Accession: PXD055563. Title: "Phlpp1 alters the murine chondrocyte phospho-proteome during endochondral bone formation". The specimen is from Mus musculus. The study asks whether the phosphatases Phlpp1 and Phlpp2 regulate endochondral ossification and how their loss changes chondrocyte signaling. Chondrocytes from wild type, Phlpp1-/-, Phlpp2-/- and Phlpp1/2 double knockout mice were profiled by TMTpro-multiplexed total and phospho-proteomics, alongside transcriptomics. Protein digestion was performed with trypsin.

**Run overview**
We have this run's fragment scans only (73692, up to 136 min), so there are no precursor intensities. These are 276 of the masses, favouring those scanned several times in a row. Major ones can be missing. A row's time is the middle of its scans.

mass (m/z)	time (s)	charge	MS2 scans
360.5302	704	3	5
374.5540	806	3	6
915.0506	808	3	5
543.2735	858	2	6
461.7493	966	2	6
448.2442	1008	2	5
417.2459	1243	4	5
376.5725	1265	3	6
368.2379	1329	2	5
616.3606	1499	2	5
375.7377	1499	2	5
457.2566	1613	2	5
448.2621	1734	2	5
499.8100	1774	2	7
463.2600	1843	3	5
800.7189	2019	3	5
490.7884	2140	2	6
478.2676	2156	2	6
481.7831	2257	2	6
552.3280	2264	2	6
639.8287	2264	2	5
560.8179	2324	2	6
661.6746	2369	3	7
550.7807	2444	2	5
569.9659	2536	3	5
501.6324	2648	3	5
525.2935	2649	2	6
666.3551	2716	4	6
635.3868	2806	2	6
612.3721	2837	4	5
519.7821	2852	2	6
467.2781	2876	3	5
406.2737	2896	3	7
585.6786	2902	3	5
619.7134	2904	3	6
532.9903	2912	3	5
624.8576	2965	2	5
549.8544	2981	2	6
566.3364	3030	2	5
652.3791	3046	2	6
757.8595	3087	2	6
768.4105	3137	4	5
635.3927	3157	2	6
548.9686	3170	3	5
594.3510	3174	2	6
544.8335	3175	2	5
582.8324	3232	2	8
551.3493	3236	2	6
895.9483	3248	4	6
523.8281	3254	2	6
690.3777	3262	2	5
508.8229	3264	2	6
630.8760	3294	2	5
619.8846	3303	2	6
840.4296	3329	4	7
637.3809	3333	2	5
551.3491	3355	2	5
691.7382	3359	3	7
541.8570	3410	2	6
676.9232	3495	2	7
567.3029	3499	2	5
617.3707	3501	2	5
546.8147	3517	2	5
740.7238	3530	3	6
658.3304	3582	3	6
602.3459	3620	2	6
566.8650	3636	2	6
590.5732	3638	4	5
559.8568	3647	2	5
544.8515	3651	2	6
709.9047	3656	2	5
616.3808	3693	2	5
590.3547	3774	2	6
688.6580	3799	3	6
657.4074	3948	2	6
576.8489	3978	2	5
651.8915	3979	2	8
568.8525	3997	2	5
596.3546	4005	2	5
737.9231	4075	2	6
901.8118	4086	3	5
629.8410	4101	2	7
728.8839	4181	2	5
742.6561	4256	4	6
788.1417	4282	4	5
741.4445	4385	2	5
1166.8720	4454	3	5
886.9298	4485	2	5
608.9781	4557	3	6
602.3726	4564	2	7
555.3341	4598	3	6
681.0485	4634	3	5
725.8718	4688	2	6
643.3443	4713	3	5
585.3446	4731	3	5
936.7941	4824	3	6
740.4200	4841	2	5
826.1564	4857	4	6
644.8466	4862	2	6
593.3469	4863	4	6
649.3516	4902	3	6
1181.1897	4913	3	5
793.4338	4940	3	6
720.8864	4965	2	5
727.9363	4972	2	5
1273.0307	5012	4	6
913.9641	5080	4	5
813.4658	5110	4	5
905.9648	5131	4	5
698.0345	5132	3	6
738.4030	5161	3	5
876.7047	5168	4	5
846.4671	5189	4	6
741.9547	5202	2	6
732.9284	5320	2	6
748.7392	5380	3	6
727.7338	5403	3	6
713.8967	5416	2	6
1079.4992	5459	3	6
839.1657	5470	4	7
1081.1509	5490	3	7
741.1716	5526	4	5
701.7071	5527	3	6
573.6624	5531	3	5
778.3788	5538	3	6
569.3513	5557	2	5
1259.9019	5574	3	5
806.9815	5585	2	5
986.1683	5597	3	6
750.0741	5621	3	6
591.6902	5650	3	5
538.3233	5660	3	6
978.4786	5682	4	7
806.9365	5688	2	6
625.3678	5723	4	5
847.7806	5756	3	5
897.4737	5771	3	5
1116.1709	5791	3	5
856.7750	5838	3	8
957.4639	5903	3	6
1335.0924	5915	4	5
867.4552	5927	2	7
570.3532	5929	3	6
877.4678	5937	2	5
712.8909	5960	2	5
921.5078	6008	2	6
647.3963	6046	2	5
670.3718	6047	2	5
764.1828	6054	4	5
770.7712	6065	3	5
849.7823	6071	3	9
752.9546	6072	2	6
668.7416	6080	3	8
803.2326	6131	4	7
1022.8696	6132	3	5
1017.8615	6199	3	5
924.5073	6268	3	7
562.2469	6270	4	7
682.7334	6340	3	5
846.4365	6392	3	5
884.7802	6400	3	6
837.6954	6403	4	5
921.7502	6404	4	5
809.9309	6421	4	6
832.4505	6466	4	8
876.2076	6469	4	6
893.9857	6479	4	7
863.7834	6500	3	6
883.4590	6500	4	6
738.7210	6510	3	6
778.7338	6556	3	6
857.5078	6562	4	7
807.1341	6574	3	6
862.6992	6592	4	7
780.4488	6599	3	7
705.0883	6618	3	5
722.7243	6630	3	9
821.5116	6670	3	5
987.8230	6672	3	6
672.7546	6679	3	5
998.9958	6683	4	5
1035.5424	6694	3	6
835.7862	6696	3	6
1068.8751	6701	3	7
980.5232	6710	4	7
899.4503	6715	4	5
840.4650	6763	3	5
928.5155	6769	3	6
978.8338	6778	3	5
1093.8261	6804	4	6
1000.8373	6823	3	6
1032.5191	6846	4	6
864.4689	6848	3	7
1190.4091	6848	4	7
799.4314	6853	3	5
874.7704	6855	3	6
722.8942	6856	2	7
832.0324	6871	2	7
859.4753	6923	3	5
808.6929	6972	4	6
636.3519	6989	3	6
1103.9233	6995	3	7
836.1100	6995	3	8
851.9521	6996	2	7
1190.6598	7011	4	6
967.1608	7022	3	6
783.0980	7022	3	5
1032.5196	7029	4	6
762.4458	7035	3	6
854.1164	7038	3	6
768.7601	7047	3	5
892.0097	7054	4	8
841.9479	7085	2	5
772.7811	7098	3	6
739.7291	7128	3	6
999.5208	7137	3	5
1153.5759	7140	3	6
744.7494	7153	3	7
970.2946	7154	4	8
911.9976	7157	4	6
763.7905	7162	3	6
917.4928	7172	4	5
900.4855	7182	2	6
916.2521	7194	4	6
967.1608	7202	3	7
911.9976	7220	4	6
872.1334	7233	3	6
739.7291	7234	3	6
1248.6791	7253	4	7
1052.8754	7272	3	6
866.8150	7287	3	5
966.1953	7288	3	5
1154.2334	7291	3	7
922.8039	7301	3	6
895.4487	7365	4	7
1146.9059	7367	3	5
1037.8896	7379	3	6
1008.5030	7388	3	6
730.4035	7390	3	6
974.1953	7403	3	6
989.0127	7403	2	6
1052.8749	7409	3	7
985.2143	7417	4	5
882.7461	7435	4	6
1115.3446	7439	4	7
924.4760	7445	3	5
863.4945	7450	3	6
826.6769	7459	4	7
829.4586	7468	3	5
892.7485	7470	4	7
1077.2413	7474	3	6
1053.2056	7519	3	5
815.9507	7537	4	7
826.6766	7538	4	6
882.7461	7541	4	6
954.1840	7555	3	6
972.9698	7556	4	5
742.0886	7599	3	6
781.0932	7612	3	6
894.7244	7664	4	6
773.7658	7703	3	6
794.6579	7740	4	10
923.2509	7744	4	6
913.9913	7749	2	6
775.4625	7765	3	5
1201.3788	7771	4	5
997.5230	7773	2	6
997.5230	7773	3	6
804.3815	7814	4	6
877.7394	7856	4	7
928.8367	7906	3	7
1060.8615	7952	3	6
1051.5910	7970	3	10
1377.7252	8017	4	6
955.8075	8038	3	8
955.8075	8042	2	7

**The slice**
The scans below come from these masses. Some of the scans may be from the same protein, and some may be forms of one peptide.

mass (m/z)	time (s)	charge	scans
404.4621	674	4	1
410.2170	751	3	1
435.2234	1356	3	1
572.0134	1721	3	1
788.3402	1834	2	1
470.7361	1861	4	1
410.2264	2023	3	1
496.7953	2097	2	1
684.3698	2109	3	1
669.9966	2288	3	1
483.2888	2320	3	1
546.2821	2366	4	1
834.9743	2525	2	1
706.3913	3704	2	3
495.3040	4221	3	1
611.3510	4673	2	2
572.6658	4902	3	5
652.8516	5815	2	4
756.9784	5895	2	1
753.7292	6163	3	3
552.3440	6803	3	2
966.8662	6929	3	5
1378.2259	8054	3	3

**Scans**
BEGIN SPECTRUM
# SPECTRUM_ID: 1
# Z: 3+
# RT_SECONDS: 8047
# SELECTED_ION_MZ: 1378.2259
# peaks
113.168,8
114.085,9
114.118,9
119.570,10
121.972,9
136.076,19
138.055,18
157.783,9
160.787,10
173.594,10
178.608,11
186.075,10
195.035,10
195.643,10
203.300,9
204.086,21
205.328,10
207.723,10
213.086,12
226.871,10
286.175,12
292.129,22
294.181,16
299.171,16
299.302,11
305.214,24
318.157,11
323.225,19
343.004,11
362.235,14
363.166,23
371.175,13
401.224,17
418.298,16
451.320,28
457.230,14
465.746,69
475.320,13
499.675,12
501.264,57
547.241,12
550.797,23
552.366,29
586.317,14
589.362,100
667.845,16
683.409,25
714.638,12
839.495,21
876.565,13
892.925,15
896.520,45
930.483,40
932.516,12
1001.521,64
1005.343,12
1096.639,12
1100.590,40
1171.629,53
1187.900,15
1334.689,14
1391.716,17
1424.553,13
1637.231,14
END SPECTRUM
Interpretation: no confident match

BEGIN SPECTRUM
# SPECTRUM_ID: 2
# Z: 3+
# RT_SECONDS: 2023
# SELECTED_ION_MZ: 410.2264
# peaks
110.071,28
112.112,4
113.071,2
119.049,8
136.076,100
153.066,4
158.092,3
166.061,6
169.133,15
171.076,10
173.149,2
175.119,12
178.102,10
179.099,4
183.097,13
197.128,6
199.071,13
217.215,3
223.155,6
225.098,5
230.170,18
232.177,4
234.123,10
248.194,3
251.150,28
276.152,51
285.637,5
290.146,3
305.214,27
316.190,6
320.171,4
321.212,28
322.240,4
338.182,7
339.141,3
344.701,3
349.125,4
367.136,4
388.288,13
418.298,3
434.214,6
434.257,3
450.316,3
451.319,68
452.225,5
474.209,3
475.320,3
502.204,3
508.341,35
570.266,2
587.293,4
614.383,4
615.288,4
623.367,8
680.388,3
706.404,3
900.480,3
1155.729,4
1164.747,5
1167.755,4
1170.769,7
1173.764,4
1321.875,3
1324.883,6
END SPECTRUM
Interpretation: LHSNYYK[TMTpro] (secure, 98%)
From: Ubiquinol-cytochrome c reductase complex assembly factor 2 (Uqcc2, Q9CQY6)
Fragment ions:
- Imm-H, 110.07
- Imm-Y, 136.08
- a_2, 223.16
- b_2, 251.15
- intact tag, 305.21
- b_3-H2O, 320.17
- b_3, 338.18
- internal HSN, 339.14
- b_4-H2O, 434.21
- y_1, 451.32
- b_4, 452.23
- internal HSNY, 502.20
- a_5, 587.29
- y_2, 614.38
- b_5, 615.29

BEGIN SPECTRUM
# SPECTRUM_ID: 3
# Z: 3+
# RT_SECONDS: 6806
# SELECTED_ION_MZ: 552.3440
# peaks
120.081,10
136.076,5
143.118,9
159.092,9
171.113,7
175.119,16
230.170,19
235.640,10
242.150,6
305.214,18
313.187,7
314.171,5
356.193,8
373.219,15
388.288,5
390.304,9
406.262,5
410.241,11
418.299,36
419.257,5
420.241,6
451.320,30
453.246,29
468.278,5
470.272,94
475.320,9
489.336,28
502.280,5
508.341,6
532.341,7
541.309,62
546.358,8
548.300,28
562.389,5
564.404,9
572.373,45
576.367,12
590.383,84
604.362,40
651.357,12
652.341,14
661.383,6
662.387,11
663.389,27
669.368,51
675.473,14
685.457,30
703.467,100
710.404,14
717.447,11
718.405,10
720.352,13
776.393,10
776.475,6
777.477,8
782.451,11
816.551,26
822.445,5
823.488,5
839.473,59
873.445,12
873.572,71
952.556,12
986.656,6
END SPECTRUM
Interpretation: [TMTpro]-LATLLGLQAPPTR (secure, 99%)
From: Eukaryotic translation initiation factor 3 subunit A (Eif3a, P23116)
Fragment ions:
- internal LG-CO, 143.12
- internal LG, 171.11
- y_1, 175.12
- y_4++, 235.64
- internal LQ, 242.15
- intact tag, 305.21
- internal LQA, 313.19
- y_3-NH3, 356.19
- y_3, 373.22
- a_1, 390.30
- internal LQAP, 410.24
- b_1, 418.30
- y_8++, 420.24
- y_4-NH3, 453.25
- y_4, 470.27
- b_2, 489.34
- y_5, 541.31
- a_3, 562.39
- b_3-H2O, 572.37
- b_3, 590.38
- y_6-H2O, 651.36
- y_6-NH3, 652.34
- y_6, 669.37
- a_4, 675.47
- b_4-H2O, 685.46
- b_4, 703.47
- y_7, 782.45
- b_5, 816.55
- y_8-NH3, 822.45
- y_8, 839.47
- b_6, 873.57
- y_9, 952.56
- b_7, 986.66

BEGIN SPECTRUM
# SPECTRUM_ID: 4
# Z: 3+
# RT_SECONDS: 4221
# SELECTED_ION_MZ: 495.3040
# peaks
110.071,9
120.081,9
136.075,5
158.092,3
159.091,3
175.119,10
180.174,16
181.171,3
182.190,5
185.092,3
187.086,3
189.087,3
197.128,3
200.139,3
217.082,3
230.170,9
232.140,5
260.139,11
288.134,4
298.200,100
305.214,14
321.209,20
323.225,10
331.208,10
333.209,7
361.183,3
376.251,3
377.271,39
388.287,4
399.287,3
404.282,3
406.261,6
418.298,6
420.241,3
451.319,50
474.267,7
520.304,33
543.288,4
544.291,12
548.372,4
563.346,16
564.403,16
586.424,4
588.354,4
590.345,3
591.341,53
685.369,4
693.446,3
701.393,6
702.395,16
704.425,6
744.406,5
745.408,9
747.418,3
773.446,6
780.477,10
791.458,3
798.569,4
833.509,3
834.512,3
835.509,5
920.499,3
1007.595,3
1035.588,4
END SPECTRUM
Interpretation: [TMTpro]-TNAISEIK[TMTpro] (secure, 99%)
From: Drebrin-like protein (Dbnl, Q62418)
Fragment ions:
- intact tag, 305.21
- b_1, 406.26
- y_1, 451.32
- b_2, 520.30
- a_3, 563.35
- y_2, 564.40
- b_3, 591.34
- y_3, 693.45
- b_4, 704.43
- b_5-H2O, 773.45
- y_4, 780.48
- b_5, 791.46
- b_6, 920.50

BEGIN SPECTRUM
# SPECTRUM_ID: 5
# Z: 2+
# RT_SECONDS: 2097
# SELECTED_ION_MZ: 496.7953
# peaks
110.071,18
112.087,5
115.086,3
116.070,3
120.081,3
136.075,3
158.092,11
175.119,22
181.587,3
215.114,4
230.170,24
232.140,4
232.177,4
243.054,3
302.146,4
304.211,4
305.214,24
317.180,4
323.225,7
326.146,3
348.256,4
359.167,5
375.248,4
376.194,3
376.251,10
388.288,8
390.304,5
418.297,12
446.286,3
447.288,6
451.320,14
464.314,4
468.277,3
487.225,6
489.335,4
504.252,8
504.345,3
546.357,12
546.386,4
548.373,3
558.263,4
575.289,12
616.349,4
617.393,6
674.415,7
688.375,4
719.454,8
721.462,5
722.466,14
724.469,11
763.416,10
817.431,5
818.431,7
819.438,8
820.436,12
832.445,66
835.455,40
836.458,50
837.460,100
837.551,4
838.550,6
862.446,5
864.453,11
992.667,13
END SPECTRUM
Interpretation: [TMTpro]-LAGAGSGR (secure, 99%)
From: Rho guanine nucleotide exchange factor 40 (Arhgef40, Q3UPH7)
Fragment ions:
- Imm-R-NH3, 112.09
- y_1-NH3, 158.09
- y_1, 175.12
- y_2-NH3, 215.11
- y_2, 232.14
- y_3-NH3, 302.15
- intact tag, 305.21
- y_4-NH3, 359.17
- y_4, 376.19
- a_1, 390.30
- b_1, 418.30
- y_6-NH3, 487.23
- b_2, 489.34
- y_6, 504.25
- b_3, 546.36
- y_7-NH3, 558.26
- y_7, 575.29
- b_4, 617.39
- b_5, 674.42

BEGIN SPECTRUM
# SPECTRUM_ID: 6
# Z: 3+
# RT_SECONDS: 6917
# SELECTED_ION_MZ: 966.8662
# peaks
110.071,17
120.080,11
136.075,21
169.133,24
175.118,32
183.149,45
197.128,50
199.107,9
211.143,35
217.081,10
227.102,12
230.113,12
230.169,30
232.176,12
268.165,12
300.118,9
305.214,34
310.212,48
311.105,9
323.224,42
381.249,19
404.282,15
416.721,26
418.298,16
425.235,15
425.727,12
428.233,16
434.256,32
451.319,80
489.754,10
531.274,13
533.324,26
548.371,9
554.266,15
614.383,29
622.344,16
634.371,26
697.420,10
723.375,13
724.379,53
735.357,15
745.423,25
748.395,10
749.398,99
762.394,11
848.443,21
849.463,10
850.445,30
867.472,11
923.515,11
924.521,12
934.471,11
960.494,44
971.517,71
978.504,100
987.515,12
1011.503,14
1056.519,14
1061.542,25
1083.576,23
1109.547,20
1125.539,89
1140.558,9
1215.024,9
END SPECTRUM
Interpretation: [TMTpro]-EVTDTQM[Oxidation]PLVAPVILPEMYK[TMTpro] (secure, 99%)
From: Importin-9 (Ipo9, Q91YE6)
Fragment ions:
- Imm-Y, 136.08
- internal PV-CO, 169.13
- internal PL-CO, 183.15
- internal PV, 197.13
- internal PE-CO, 199.11
- internal PL, 211.14
- internal TD, 217.08
- internal PE, 227.10
- internal TQ, 230.11
- internal VAP, 268.17
- intact tag, 305.21
- internal PLV, 310.21
- internal PLVA, 381.25
- b_1, 434.26
- y_1, 451.32
- b_2, 533.32
- y_2, 614.38
- b_3, 634.37
- y_3, 745.42
- b_4, 749.40
- b_5, 850.45
- b_6-H2O, 960.49
- y_5, 971.52
- b_6, 978.50
- b_7-CH4SO, 1061.54
- b_7, 1125.54

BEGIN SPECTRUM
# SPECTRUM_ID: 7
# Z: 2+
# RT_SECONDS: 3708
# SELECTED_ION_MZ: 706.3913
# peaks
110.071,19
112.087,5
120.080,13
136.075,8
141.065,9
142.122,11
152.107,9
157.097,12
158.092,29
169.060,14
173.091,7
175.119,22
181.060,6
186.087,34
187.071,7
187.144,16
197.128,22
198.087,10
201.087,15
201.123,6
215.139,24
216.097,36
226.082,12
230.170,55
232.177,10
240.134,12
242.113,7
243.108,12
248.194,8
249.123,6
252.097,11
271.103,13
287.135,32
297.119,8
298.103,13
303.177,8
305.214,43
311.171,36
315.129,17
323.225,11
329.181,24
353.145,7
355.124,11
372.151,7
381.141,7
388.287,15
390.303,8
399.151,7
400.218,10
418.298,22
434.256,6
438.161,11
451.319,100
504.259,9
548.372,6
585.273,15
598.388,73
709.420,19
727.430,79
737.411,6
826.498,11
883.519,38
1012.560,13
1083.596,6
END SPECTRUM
Interpretation: LTNAEGVEFK[TMTpro] (secure, 99%)
From: Signal recognition particle subunit SRP72 (Srp72, F8VQC1)
Fragment ions:
- Imm-F, 120.08
- internal GV, 157.10
- internal NA-CO, 158.09
- internal EG-H2O, 169.06
- internal AE-CO, 173.09
- internal NA, 186.09
- internal EG, 187.07
- a_2, 187.14
- b_2-H2O, 197.13
- internal TN-H2O, 198.09
- internal AE, 201.09
- b_2, 215.14
- internal TN, 216.10
- internal TNA, 287.14
- internal NAE-H2O, 297.12
- intact tag, 305.21
- b_3-H2O, 311.17
- internal NAE, 315.13
- b_3, 329.18
- internal NAEG, 372.15
- b_4, 400.22
- y_1, 451.32
- y_2, 598.39
- y_3-H2O, 709.42
- y_3, 727.43
- y_4, 826.50
- y_5, 883.52
- y_6, 1012.56
- y_7, 1083.60

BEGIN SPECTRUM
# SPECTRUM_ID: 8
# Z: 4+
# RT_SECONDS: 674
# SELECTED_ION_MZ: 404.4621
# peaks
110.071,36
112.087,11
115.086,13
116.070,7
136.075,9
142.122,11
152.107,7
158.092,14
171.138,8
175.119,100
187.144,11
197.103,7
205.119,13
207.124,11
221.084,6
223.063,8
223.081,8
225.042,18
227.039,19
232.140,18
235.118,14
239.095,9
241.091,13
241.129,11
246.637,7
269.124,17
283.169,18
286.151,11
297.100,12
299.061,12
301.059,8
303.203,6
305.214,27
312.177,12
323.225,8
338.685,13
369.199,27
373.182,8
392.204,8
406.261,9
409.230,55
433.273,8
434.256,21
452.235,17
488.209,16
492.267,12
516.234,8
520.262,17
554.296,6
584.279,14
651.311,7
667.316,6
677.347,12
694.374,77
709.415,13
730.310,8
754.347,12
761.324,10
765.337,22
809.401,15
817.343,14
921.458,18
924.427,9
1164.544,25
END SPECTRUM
Interpretation: [TMTpro]-ETRDDERPHR (secure, 99%)
From: Eukaryotic translation initiation factor 3 subunit A (Eif3a, P23116)
Fragment ions:
- Imm-H, 110.07
- Imm-R-NH3, 112.09
- y_1-NH3, 158.09
- y_1, 175.12
- y_3++, 205.12
- internal PH-CO, 207.12
- internal PH, 235.12
- y_4++, 283.17
- internal ER, 286.15
- intact tag, 305.21
- y_2, 312.18
- y_5-H2O++, 338.69
- internal TRD, 373.18
- y_3-NH3, 392.20
- a_1, 406.26
- y_3, 409.23
- b_1, 434.26
- internal TRDD, 488.21
- internal ERPH, 520.26
- y_5-NH3, 677.35
- y_5, 694.37
- y_6, 809.40
- b_5, 921.46
- y_7, 924.43
- y_9-NH3, 1164.54

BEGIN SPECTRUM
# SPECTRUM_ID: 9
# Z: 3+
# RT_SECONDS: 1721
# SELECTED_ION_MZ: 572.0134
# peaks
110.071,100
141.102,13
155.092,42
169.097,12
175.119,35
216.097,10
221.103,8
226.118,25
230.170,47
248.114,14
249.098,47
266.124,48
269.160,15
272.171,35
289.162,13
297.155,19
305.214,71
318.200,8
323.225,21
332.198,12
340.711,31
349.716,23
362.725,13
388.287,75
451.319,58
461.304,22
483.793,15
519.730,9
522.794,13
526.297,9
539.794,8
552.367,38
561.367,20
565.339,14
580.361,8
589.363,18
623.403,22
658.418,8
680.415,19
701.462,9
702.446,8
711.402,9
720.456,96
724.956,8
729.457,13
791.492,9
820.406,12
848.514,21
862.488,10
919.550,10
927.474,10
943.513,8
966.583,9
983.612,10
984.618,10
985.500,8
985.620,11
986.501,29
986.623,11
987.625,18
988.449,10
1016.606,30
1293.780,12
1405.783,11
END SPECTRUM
Interpretation: HQK[TMTpro]PAGAPATK[TMTpro] (secure, 99%)
From: Signal recognition particle subunit SRP72 (Srp72, F8VQC1)
Fragment ions:
- Imm-H, 110.07
- internal PA-CO, 141.10
- internal PA, 169.10
- internal PAG, 226.12
- b_2-H2O, 248.11
- b_2-NH3, 249.10
- b_2, 266.12
- internal PAGA, 297.16
- intact tag, 305.21
- b_3-H2O++, 340.71
- b_3++, 349.72
- y_1, 451.32
- y_2, 552.37
- internal QK[TMTpro], 561.37
- y_3, 623.40
- internal QK[TMTpro]P, 658.42
- b_3-H2O, 680.42
- y_4-H2O, 702.45
- y_4, 720.46
- y_9++, 724.96
- internal QK[TMTpro]PA, 729.46
- y_5, 791.49
- y_6, 848.51
- y_7, 919.55
- y_8, 1016.61

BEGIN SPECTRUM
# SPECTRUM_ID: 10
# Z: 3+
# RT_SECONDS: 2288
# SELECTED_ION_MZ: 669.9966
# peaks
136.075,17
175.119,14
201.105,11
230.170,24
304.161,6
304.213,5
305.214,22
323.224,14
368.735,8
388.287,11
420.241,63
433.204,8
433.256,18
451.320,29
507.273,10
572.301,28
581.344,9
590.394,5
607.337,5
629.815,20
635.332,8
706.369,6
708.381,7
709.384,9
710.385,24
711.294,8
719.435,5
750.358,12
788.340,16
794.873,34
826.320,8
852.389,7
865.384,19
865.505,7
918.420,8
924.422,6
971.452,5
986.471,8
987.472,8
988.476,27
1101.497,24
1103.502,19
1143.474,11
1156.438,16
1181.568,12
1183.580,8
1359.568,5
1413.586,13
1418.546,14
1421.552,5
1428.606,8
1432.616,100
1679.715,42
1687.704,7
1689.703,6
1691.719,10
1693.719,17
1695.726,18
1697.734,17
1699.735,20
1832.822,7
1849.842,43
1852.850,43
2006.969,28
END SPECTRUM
Interpretation: [TMTpro]-N[Deamidated]SQDDYDEERK[TMTpro] (secure, 99%)
From: Signal recognition particle subunit SRP72 (Srp72, F8VQC1)
Fragment ions:
- Imm-Y, 136.08
- y_2++, 304.21
- intact tag, 305.21
- y_3++, 368.74
- b_1, 420.24
- y_4++, 433.26
- y_1, 451.32
- b_2, 507.27
- y_6++, 572.30
- y_2-NH3, 590.39
- a_3, 607.34
- y_7++, 629.82
- b_3, 635.33
- y_3-NH3, 719.44
- b_4, 750.36
- y_10++, 794.87
- b_5, 865.38
- y_4, 865.51
- b_7, 1143.47

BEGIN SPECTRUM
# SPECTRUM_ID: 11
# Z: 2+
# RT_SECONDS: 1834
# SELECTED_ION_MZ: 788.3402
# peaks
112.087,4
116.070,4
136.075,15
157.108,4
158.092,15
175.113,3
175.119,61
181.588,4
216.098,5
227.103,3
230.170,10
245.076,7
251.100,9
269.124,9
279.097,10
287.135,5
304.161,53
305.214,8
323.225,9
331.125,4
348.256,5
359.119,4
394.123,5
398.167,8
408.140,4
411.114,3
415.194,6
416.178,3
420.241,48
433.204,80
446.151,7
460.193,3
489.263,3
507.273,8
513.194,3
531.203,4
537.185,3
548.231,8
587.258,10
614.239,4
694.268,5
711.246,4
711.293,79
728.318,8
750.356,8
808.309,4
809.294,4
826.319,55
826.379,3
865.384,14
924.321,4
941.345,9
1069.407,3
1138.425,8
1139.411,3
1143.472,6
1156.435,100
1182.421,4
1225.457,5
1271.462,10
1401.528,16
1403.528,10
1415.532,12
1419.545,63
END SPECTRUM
Compared with scan 10, this peptide measures about 432.30 Da lighter. Shared peaks include that scan's b_1, b_2, b_4, b_5 and b_7. Shifted by that mass: that scan's y_4 to 433.20 (y_3 here).
Interpretation: [TMTpro]-N[Deamidated]SQDDYDEER (secure, 99%)
From: Signal recognition particle subunit SRP72 (Srp72, F8VQC1)
Fragment ions:
- Imm-R-NH3, 112.09
- Imm-Y, 136.08
- y_1-H2O, 157.11
- y_1-NH3, 158.09
- y_1, 175.12
- internal SQ, 216.10
- internal DE, 245.08
- internal DY, 279.10
- y_2-NH3, 287.14
- y_2, 304.16
- intact tag, 305.21
- internal SQD, 331.13
- internal QDD, 359.12
- internal DDY, 394.12
- internal YDE, 408.14
- y_3-H2O, 415.19
- y_3-NH3, 416.18
- b_1, 420.24
- y_3, 433.20
- internal SQDD, 446.15
- b_2-H2O, 489.26
- b_2, 507.27
- y_4-NH3, 531.20
- internal YDEE, 537.19
- y_4, 548.23
- y_5-NH3, 694.27
- y_5, 711.29
- b_4, 750.36
- y_6-H2O, 808.31
- y_6-NH3, 809.29
- y_6, 826.32
- b_5, 865.38
- y_7-NH3, 924.32
- y_7, 941.35
- y_8, 1069.41
- y_9-H2O, 1138.43
- y_9-NH3, 1139.41
- b_7, 1143.47
- y_9, 1156.44

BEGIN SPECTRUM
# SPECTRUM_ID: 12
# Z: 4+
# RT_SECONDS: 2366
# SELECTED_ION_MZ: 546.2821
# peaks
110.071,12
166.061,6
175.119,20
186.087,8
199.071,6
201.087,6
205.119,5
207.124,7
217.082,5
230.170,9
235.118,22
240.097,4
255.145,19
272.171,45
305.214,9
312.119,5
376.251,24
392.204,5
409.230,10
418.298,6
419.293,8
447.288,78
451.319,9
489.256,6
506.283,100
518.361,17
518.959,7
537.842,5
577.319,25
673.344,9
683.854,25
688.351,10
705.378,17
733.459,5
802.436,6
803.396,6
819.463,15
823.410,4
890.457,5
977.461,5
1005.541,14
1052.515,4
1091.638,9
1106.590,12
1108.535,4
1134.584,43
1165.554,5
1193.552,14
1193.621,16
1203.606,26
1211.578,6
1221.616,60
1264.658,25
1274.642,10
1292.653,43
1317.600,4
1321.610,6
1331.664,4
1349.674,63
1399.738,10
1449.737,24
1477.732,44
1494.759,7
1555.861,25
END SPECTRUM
Interpretation: [TMTpro]-TRQEWESAGQQAPHPR (secure, 99%)
From: Drebrin-like protein (Dbnl, Q62418)
Fragment ions:
- Imm-H, 110.07
- y_1, 175.12
- internal GQ, 186.09
- internal ES-H2O, 199.07
- y_3++, 205.12
- internal PH-CO, 207.12
- internal ES, 217.08
- internal PH, 235.12
- y_2-NH3, 255.15
- y_2, 272.17
- intact tag, 305.21
- y_3-NH3, 392.20
- y_3, 409.23
- y_4-NH3, 489.26
- y_4, 506.28
- y_5, 577.32
- y_6-NH3, 688.35
- y_6, 705.38
- b_4-NH3, 802.44
- b_11++, 803.40
- b_4, 819.46
- y_8, 890.46
- b_5, 1005.54
- a_6, 1106.59
- b_6, 1134.58
- a_7, 1193.62
- b_7-H2O, 1203.61
- b_7, 1221.62
- a_8, 1264.66
- b_8-H2O, 1274.64
- b_8, 1292.65
- b_9-H2O, 1331.66
- b_9, 1349.67
- a_10, 1449.74
- b_10, 1477.73

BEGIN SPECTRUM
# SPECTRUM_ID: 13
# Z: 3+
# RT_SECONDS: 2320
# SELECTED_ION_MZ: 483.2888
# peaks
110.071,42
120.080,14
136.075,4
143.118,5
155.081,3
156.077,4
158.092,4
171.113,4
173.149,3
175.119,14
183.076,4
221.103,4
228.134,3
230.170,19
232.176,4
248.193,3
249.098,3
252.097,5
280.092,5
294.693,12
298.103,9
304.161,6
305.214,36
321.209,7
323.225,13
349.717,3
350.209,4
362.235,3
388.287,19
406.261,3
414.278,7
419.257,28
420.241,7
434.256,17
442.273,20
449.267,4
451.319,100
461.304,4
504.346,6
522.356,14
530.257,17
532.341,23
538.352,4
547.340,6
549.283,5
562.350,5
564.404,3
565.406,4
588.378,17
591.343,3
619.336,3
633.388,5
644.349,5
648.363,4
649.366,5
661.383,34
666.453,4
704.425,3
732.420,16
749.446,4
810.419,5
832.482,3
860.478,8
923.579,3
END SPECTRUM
Interpretation: [TMTpro]-NLEAQHK[TMTpro] (secure, 99%)
From: Septin-7 (Septin7, O55131)
Fragment ions:
- Imm-H, 110.07
- y_2++, 294.69
- intact tag, 305.21
- y_3-NH3++, 350.21
- b_1, 419.26
- y_1, 451.32
- a_2, 504.35
- b_2, 532.34
- y_2, 588.38
- a_3, 633.39
- b_3, 661.38
- a_4, 704.43
- b_4, 732.42
- a_5, 832.48
- b_5, 860.48

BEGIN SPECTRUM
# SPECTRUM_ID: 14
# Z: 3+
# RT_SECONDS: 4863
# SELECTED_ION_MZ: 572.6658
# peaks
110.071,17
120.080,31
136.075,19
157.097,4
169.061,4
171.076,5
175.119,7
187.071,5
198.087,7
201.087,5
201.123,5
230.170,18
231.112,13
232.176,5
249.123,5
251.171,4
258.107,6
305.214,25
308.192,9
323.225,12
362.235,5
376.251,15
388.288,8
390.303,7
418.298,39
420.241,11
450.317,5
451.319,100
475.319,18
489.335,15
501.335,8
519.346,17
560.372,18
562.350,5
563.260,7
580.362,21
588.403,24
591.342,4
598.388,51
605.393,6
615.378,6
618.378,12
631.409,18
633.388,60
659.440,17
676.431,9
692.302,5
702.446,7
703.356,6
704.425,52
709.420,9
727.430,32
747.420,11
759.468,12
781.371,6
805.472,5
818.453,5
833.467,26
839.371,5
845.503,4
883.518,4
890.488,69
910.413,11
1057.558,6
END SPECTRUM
Compared with scan 7, the neutral mass is about 304.21 Da heavier. The peaks in common include that scan's y_1, y_2, y_3 and y_5. Moved by the same mass: scan 7's b_2 to 519.35, b_3 to 633.39, b_4 to 704.43.
Interpretation: [TMTpro]-LTNAEGVEFK[TMTpro] (secure, 99%)
From: Signal recognition particle subunit SRP72 (Srp72, F8VQC1)
Fragment ions:
- Imm-F, 120.08
- internal GV, 157.10
- internal EG-H2O, 169.06
- internal EG, 187.07
- internal AE, 201.09
- internal AEG, 258.11
- intact tag, 305.21
- a_1, 390.30
- b_1, 418.30
- y_1, 451.32
- b_2-H2O, 501.34
- b_2, 519.35
- y_2, 598.39
- a_3, 605.39
- b_3-H2O, 615.38
- b_3, 633.39
- a_4, 676.43
- b_4, 704.43
- y_3-H2O, 709.42
- y_3, 727.43
- a_5, 805.47
- b_5, 833.47
- y_5, 883.52
- b_6, 890.49

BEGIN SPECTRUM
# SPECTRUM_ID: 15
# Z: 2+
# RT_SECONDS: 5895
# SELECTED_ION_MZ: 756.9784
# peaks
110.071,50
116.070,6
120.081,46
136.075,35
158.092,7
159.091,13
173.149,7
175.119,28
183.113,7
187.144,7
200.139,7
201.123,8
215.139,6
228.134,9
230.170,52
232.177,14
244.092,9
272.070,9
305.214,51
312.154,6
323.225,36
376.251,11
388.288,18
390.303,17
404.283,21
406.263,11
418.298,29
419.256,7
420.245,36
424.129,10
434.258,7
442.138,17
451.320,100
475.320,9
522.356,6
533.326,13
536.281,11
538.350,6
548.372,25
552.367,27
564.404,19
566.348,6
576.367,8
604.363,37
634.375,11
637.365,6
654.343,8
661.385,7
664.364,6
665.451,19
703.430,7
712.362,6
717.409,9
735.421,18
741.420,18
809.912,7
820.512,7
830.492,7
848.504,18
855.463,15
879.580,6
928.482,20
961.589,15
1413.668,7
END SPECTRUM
Interpretation: [TMTpro]-DLTTILTK[TMTpro] (secure, 99%)
From: Nesprin-1 (Syne1, Q6ZWR6)
Fragment ions:
- intact tag, 305.21
- b_1, 420.25
- y_1, 451.32
- b_2, 533.33
- y_2, 552.37
- b_3, 634.38
- y_3, 665.45
- b_4-H2O, 717.41
- b_4, 735.42
- a_5, 820.51
- b_5-H2O, 830.49
- b_5, 848.50
- y_5, 879.58
- b_6, 961.59

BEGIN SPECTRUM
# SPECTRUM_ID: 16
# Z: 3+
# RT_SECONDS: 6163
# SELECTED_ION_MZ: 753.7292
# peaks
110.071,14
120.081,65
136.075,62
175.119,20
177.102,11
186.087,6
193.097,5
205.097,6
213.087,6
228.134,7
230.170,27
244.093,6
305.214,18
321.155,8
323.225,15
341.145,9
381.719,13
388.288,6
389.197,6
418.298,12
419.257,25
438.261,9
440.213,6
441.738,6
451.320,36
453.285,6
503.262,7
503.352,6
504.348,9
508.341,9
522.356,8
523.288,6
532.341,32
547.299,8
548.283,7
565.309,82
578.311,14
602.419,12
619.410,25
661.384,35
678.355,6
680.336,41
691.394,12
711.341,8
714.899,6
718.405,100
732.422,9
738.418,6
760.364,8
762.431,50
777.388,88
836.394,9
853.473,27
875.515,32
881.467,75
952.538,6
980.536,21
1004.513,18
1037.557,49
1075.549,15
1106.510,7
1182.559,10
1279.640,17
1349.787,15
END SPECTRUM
Interpretation: [TMTpro]-NLEGYVGFANLPN[Deamidated]QVYR (secure, 99%)
From: Septin-7 (Septin7, O55131)
Fragment ions:
- Imm-F, 120.08
- Imm-Y, 136.08
- y_1, 175.12
- internal GF-CO, 177.10
- internal AN, 186.09
- internal GF, 205.10
- internal PN[Deamidated], 213.09
- internal NL, 228.13
- internal N[Deamidated]Q, 244.09
- intact tag, 305.21
- y_2-NH3, 321.16
- internal PN[Deamidated]Q, 341.15
- y_6++, 389.20
- b_1, 419.26
- internal NLPN[Deamidated], 440.21
- a_2, 504.35
- b_2, 532.34
- y_4-H2O, 547.30
- y_4-NH3, 548.28
- y_4, 565.31
- b_3, 661.38
- y_5, 680.34
- b_4, 718.41
- y_6-NH3, 760.36
- y_6, 777.39
- a_5, 853.47
- b_5, 881.47
- a_6, 952.54
- b_6, 980.54
- y_8, 1004.51
- b_7, 1037.56
- y_9, 1075.55
- y_11, 1279.64

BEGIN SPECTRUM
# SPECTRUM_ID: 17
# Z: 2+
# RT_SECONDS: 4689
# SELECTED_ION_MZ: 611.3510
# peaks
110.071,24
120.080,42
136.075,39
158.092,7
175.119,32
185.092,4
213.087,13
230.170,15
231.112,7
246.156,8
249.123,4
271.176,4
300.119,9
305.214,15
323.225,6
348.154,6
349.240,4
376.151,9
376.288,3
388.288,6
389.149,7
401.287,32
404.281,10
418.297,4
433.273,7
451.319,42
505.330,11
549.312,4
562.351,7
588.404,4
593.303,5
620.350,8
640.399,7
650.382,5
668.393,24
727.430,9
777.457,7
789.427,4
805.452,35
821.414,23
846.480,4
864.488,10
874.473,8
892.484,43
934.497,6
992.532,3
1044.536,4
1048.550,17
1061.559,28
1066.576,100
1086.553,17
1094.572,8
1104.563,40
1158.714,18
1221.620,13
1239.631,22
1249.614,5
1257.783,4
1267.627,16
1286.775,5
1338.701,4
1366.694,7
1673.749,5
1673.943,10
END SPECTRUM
Interpretation: [TMTpro]-QC[Carbamidomethyl]LDLLR (probable, 90%)
From: Eukaryotic translation initiation factor 3 subunit A (Eif3a, P23116)
Fragment ions:
- y_1-NH3, 158.09
- y_1, 175.12
- y_2-NH3, 271.18
- intact tag, 305.21
- y_3, 401.29
- b_1, 433.27
- b_2, 593.30
- y_6, 789.43
- b_4, 821.41
- b_5, 934.50

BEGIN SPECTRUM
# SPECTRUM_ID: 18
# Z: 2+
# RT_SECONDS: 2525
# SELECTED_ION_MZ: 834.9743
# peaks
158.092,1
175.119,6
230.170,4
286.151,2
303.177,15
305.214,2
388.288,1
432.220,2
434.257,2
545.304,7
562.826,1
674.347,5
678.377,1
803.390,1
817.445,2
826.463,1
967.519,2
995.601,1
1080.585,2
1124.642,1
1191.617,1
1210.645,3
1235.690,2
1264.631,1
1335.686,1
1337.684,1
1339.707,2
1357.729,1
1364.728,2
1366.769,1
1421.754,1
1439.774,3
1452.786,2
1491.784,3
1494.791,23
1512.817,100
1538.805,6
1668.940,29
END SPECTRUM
Interpretation: [TMTpro]-EK[TMTpro]EELEQR (secure, 99%)
From: Eukaryotic translation initiation factor 3 subunit A (Eif3a, P23116)
Fragment ions:
- y_1-NH3, 158.09
- y_1, 175.12
- y_2-NH3, 286.15
- y_2, 303.18
- intact tag, 305.21
- y_3, 432.22
- b_1, 434.26
- y_4, 545.30
- b_4++, 562.83
- y_5, 674.35
- y_6, 803.39
- parent-NH3++, 826.46
- b_3, 995.60
- b_4, 1124.64
- y_7, 1235.69
- b_6, 1366.77
- parent, 1668.94

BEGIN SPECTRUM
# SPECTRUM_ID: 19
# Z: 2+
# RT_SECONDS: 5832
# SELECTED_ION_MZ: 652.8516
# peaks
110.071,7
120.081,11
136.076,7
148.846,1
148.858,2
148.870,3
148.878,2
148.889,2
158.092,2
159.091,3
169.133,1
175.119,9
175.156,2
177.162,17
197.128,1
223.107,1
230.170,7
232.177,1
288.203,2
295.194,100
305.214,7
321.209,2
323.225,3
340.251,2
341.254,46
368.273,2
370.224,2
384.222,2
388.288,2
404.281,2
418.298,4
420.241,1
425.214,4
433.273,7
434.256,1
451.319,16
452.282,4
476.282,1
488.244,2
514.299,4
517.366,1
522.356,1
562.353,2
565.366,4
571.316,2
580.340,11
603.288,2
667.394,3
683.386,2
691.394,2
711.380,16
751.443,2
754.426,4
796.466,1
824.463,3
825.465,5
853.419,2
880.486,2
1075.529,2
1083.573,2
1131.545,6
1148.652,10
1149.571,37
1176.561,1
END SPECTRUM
Interpretation: [TMTpro]-FLWESYR (probable, 90%)
From: Eukaryotic translation initiation factor 3 subunit A (Eif3a, P23116)
Fragment ions:
- Imm-F, 120.08
- Imm-Y, 136.08
- y_1-NH3, 158.09
- Imm-W, 159.09
- y_1, 175.12
- intact tag, 305.21
- y_3, 425.21
- b_1, 452.28
- b_2, 565.37
- b_3, 751.44
- y_6, 853.42
- b_4, 880.49
Likely co-fragmented peptide: [TMTpro]-QFMIFTQSSEK[TMTpro], charge 3, m/z 652.02; its peaks: y_1 451.32, b_2 580.34, y_3 667.39, b_3 711.38, y_4 754.43, b_4 824.46

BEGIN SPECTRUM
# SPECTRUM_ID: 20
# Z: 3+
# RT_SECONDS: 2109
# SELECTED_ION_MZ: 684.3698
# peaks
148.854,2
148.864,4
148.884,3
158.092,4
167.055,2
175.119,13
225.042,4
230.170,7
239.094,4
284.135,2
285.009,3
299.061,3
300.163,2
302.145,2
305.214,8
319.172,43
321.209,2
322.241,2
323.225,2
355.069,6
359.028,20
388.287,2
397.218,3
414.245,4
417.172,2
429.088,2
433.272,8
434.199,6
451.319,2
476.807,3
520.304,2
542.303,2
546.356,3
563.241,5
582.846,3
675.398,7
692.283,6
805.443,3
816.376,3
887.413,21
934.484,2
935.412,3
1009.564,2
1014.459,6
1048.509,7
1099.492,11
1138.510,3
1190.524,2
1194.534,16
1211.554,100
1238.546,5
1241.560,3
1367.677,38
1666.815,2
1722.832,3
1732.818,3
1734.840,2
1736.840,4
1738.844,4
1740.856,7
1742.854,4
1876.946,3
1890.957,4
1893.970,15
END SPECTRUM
Interpretation: [TMTpro]-SQK[TMTpro]PDAGGC[Carbamidomethyl]GAPAAR (secure, 98%)
From: TBC1 domain family member 4 (Tbc1d4, Q8BYJ6)
Fragment ions:
- y_1-NH3, 158.09
- y_1, 175.12
- y_3-NH3, 300.16
- intact tag, 305.21
- y_4-NH3, 397.22
- y_4, 414.25
- b_3++, 476.81
- b_2, 520.30
- y_6, 542.30
- b_5++, 582.85
- y_9, 816.38
- y_10, 887.41
- y_12, 1099.49

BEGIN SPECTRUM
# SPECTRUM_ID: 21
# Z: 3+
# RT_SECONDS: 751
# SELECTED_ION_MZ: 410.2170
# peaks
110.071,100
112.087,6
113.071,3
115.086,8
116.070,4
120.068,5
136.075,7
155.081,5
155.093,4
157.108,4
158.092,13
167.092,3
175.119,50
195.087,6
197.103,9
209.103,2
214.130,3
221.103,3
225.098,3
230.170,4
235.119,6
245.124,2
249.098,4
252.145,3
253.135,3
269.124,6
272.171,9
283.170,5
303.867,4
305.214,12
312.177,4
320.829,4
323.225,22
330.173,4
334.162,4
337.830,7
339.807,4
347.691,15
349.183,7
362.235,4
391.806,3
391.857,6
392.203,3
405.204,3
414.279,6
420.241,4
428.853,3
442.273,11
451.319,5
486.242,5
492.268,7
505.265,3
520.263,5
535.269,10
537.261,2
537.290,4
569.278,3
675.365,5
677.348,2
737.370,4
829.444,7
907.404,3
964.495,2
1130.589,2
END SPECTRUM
Against scan 8, this peptide measures about 386.19 Da lighter. Shared peaks include scan 8's y_1, y_2 and y_4++. Shifted by that mass: that scan's b_5 to 535.27 (b_2 here).
Interpretation: [TMTpro]-DDERPHR (probable, 95%)
From: Eukaryotic translation initiation factor 3 subunit A (Eif3a, P23116)
Fragment ions:
- Imm-H, 110.07
- Imm-R-NH3, 112.09
- y_1-H2O, 157.11
- y_1-NH3, 158.09
- y_1, 175.12
- internal PH, 235.12
- y_4++, 283.17
- intact tag, 305.21
- y_2, 312.18
- y_5++, 347.69
- y_3-NH3, 392.20
- y_6++, 405.20
- b_1, 420.24
- internal ERPH, 520.26
- b_2, 535.27
- y_5-NH3, 677.35

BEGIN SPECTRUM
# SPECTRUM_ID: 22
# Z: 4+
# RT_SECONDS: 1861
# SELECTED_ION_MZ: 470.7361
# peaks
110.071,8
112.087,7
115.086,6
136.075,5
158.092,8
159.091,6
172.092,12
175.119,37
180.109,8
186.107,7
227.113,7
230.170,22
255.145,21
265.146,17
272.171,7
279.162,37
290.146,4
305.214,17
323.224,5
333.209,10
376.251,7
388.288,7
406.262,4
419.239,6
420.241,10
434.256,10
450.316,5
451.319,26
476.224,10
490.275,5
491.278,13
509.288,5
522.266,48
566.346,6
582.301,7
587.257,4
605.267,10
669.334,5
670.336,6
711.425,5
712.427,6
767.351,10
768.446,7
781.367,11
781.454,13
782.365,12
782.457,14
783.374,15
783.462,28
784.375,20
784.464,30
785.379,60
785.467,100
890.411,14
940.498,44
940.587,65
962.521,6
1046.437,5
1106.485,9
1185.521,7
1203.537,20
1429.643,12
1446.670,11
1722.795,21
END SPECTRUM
Interpretation: [TMTpro]-ESRPSEEREWDR (secure, 99%)
From: Eukaryotic translation initiation factor 3 subunit A (Eif3a, P23116)
Fragment ions:
- Imm-R-NH3, 112.09
- y_1-NH3, 158.09
- Imm-W, 159.09
- y_1, 175.12
- y_2, 290.15
- intact tag, 305.21
- a_1, 406.26
- b_1, 434.26
- y_3, 476.22
- y_4-H2O, 587.26
- y_4, 605.27
- y_6, 890.41
- y_8, 1106.49
- y_9-H2O, 1185.52
- y_9, 1203.54
- y_11-NH3, 1429.64
- y_11, 1446.67

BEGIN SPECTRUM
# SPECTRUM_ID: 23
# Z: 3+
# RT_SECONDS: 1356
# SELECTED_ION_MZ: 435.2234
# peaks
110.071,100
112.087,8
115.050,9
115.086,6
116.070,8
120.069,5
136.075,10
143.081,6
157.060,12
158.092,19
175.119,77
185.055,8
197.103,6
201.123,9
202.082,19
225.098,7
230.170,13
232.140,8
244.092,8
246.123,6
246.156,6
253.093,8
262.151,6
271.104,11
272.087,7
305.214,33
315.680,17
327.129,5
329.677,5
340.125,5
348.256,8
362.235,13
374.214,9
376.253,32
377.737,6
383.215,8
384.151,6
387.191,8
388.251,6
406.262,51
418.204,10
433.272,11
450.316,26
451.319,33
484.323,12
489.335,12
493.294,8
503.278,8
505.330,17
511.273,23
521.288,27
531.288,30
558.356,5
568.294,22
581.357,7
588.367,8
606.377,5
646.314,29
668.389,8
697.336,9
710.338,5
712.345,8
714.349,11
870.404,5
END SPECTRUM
Interpretation: [TMTpro]-ESHDLQDR (secure, 99%)
From: Nesprin-1 (Syne1, Q6ZWR6)
Fragment ions:
- Imm-H, 110.07
- Imm-R-NH3, 112.09
- y_1-NH3, 158.09
- y_1, 175.12
- internal SH-CO, 197.10
- internal SH, 225.10
- internal QD, 244.09
- internal HD, 253.09
- intact tag, 305.21
- b_3++, 329.68
- internal SHD, 340.13
- b_4++, 387.19
- a_1, 406.26
- y_3, 418.20
- a_2, 493.29
- b_2-H2O, 503.28
- b_2, 521.29
- y_4, 531.29
- y_5, 646.31
- y_7, 870.40
Likely co-fragmented peptide: [TMTpro]-TVTEGGAAHR, charge 3, m/z 434.91; its peaks: y_3 383.22, b_2 505.33, y_5 511.27, y_6 568.29, b_3 606.38, y_7 697.34

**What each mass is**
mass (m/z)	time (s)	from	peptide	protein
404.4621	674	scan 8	[TMTpro]-ETRDDERPHR	Eif3a
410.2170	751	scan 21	[TMTpro]-DDERPHR	Eif3a
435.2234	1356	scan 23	[TMTpro]-ESHDLQDR	Syne1
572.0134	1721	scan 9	HQK[TMTpro]PAGAPATK[TMTpro]	Srp72
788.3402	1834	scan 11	[TMTpro]-N[Deamidated]SQDDYDEER	Srp72
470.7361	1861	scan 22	[TMTpro]-ESRPSEEREWDR	Eif3a
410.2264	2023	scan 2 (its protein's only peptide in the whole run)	LHSNYYK[TMTpro]	Uqcc2 (rests on one peptide)
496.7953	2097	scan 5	[TMTpro]-LAGAGSGR	Arhgef40
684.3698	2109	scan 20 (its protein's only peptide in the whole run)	[TMTpro]-SQK[TMTpro]PDAGGC[Carbamidomethyl]GAPAAR	Tbc1d4 (rests on one peptide)
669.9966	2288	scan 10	[TMTpro]-N[Deamidated]SQDDYDEERK[TMTpro]	Srp72
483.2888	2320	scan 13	[TMTpro]-NLEAQHK[TMTpro]	Septin7
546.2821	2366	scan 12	[TMTpro]-TRQEWESAGQQAPHPR	Dbnl
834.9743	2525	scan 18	[TMTpro]-EK[TMTpro]EELEQR	Eif3a
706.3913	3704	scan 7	LTNAEGVEFK[TMTpro]	Srp72
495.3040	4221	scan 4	[TMTpro]-TNAISEIK[TMTpro]	Dbnl
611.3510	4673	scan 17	[TMTpro]-QC[Carbamidomethyl]LDLLR	Eif3a
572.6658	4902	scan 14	[TMTpro]-LTNAEGVEFK[TMTpro]	Srp72
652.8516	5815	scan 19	[TMTpro]-FLWESYR	Eif3a
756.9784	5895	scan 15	[TMTpro]-DLTTILTK[TMTpro]	Syne1
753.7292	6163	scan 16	[TMTpro]-NLEGYVGFANLPN[Deamidated]QVYR	Septin7
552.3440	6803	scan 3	[TMTpro]-LATLLGLQAPPTR	Eif3a
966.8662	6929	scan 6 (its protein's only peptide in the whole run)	[TMTpro]-EVTDTQM[Oxidation]PLVAPVILPEMYK[TMTpro]	Ipo9 (rests on one peptide)
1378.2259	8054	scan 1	unlabelled	-

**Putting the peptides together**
- Scans 3, 8, 17, 18, 19, 21 and 22: 7 peptides of Eukaryotic translation initiation factor 3 subunit A (Eif3a, P23116). These scans cover residues 152-165, 355-367, 590-597, 921-930 and 1155-1166 of its 1344 residues.
- Scans 4 and 12: 2 peptides of Drebrin-like protein (Dbnl, Q62418). These scans cover residues 165-172 and 251-266 of its 436 residues.
- Scans 7, 9, 10, 11 and 14: 4 peptides of Signal recognition particle subunit SRP72 (Srp72, F8VQC1). These scans cover residues 138-148, 288-297 and 646-656 of its 671 residues.
- Scans 13 and 16: 2 peptides of Septin-7 (Septin7, O55131). These scans cover residues 25-41 and 388-394 of its 436 residues.
- Scans 15 and 23: 2 peptides of Nesprin-1 (Syne1, Q6ZWR6). These scans cover residues 5438-5445 and 8518-8525 of its 8799 residues.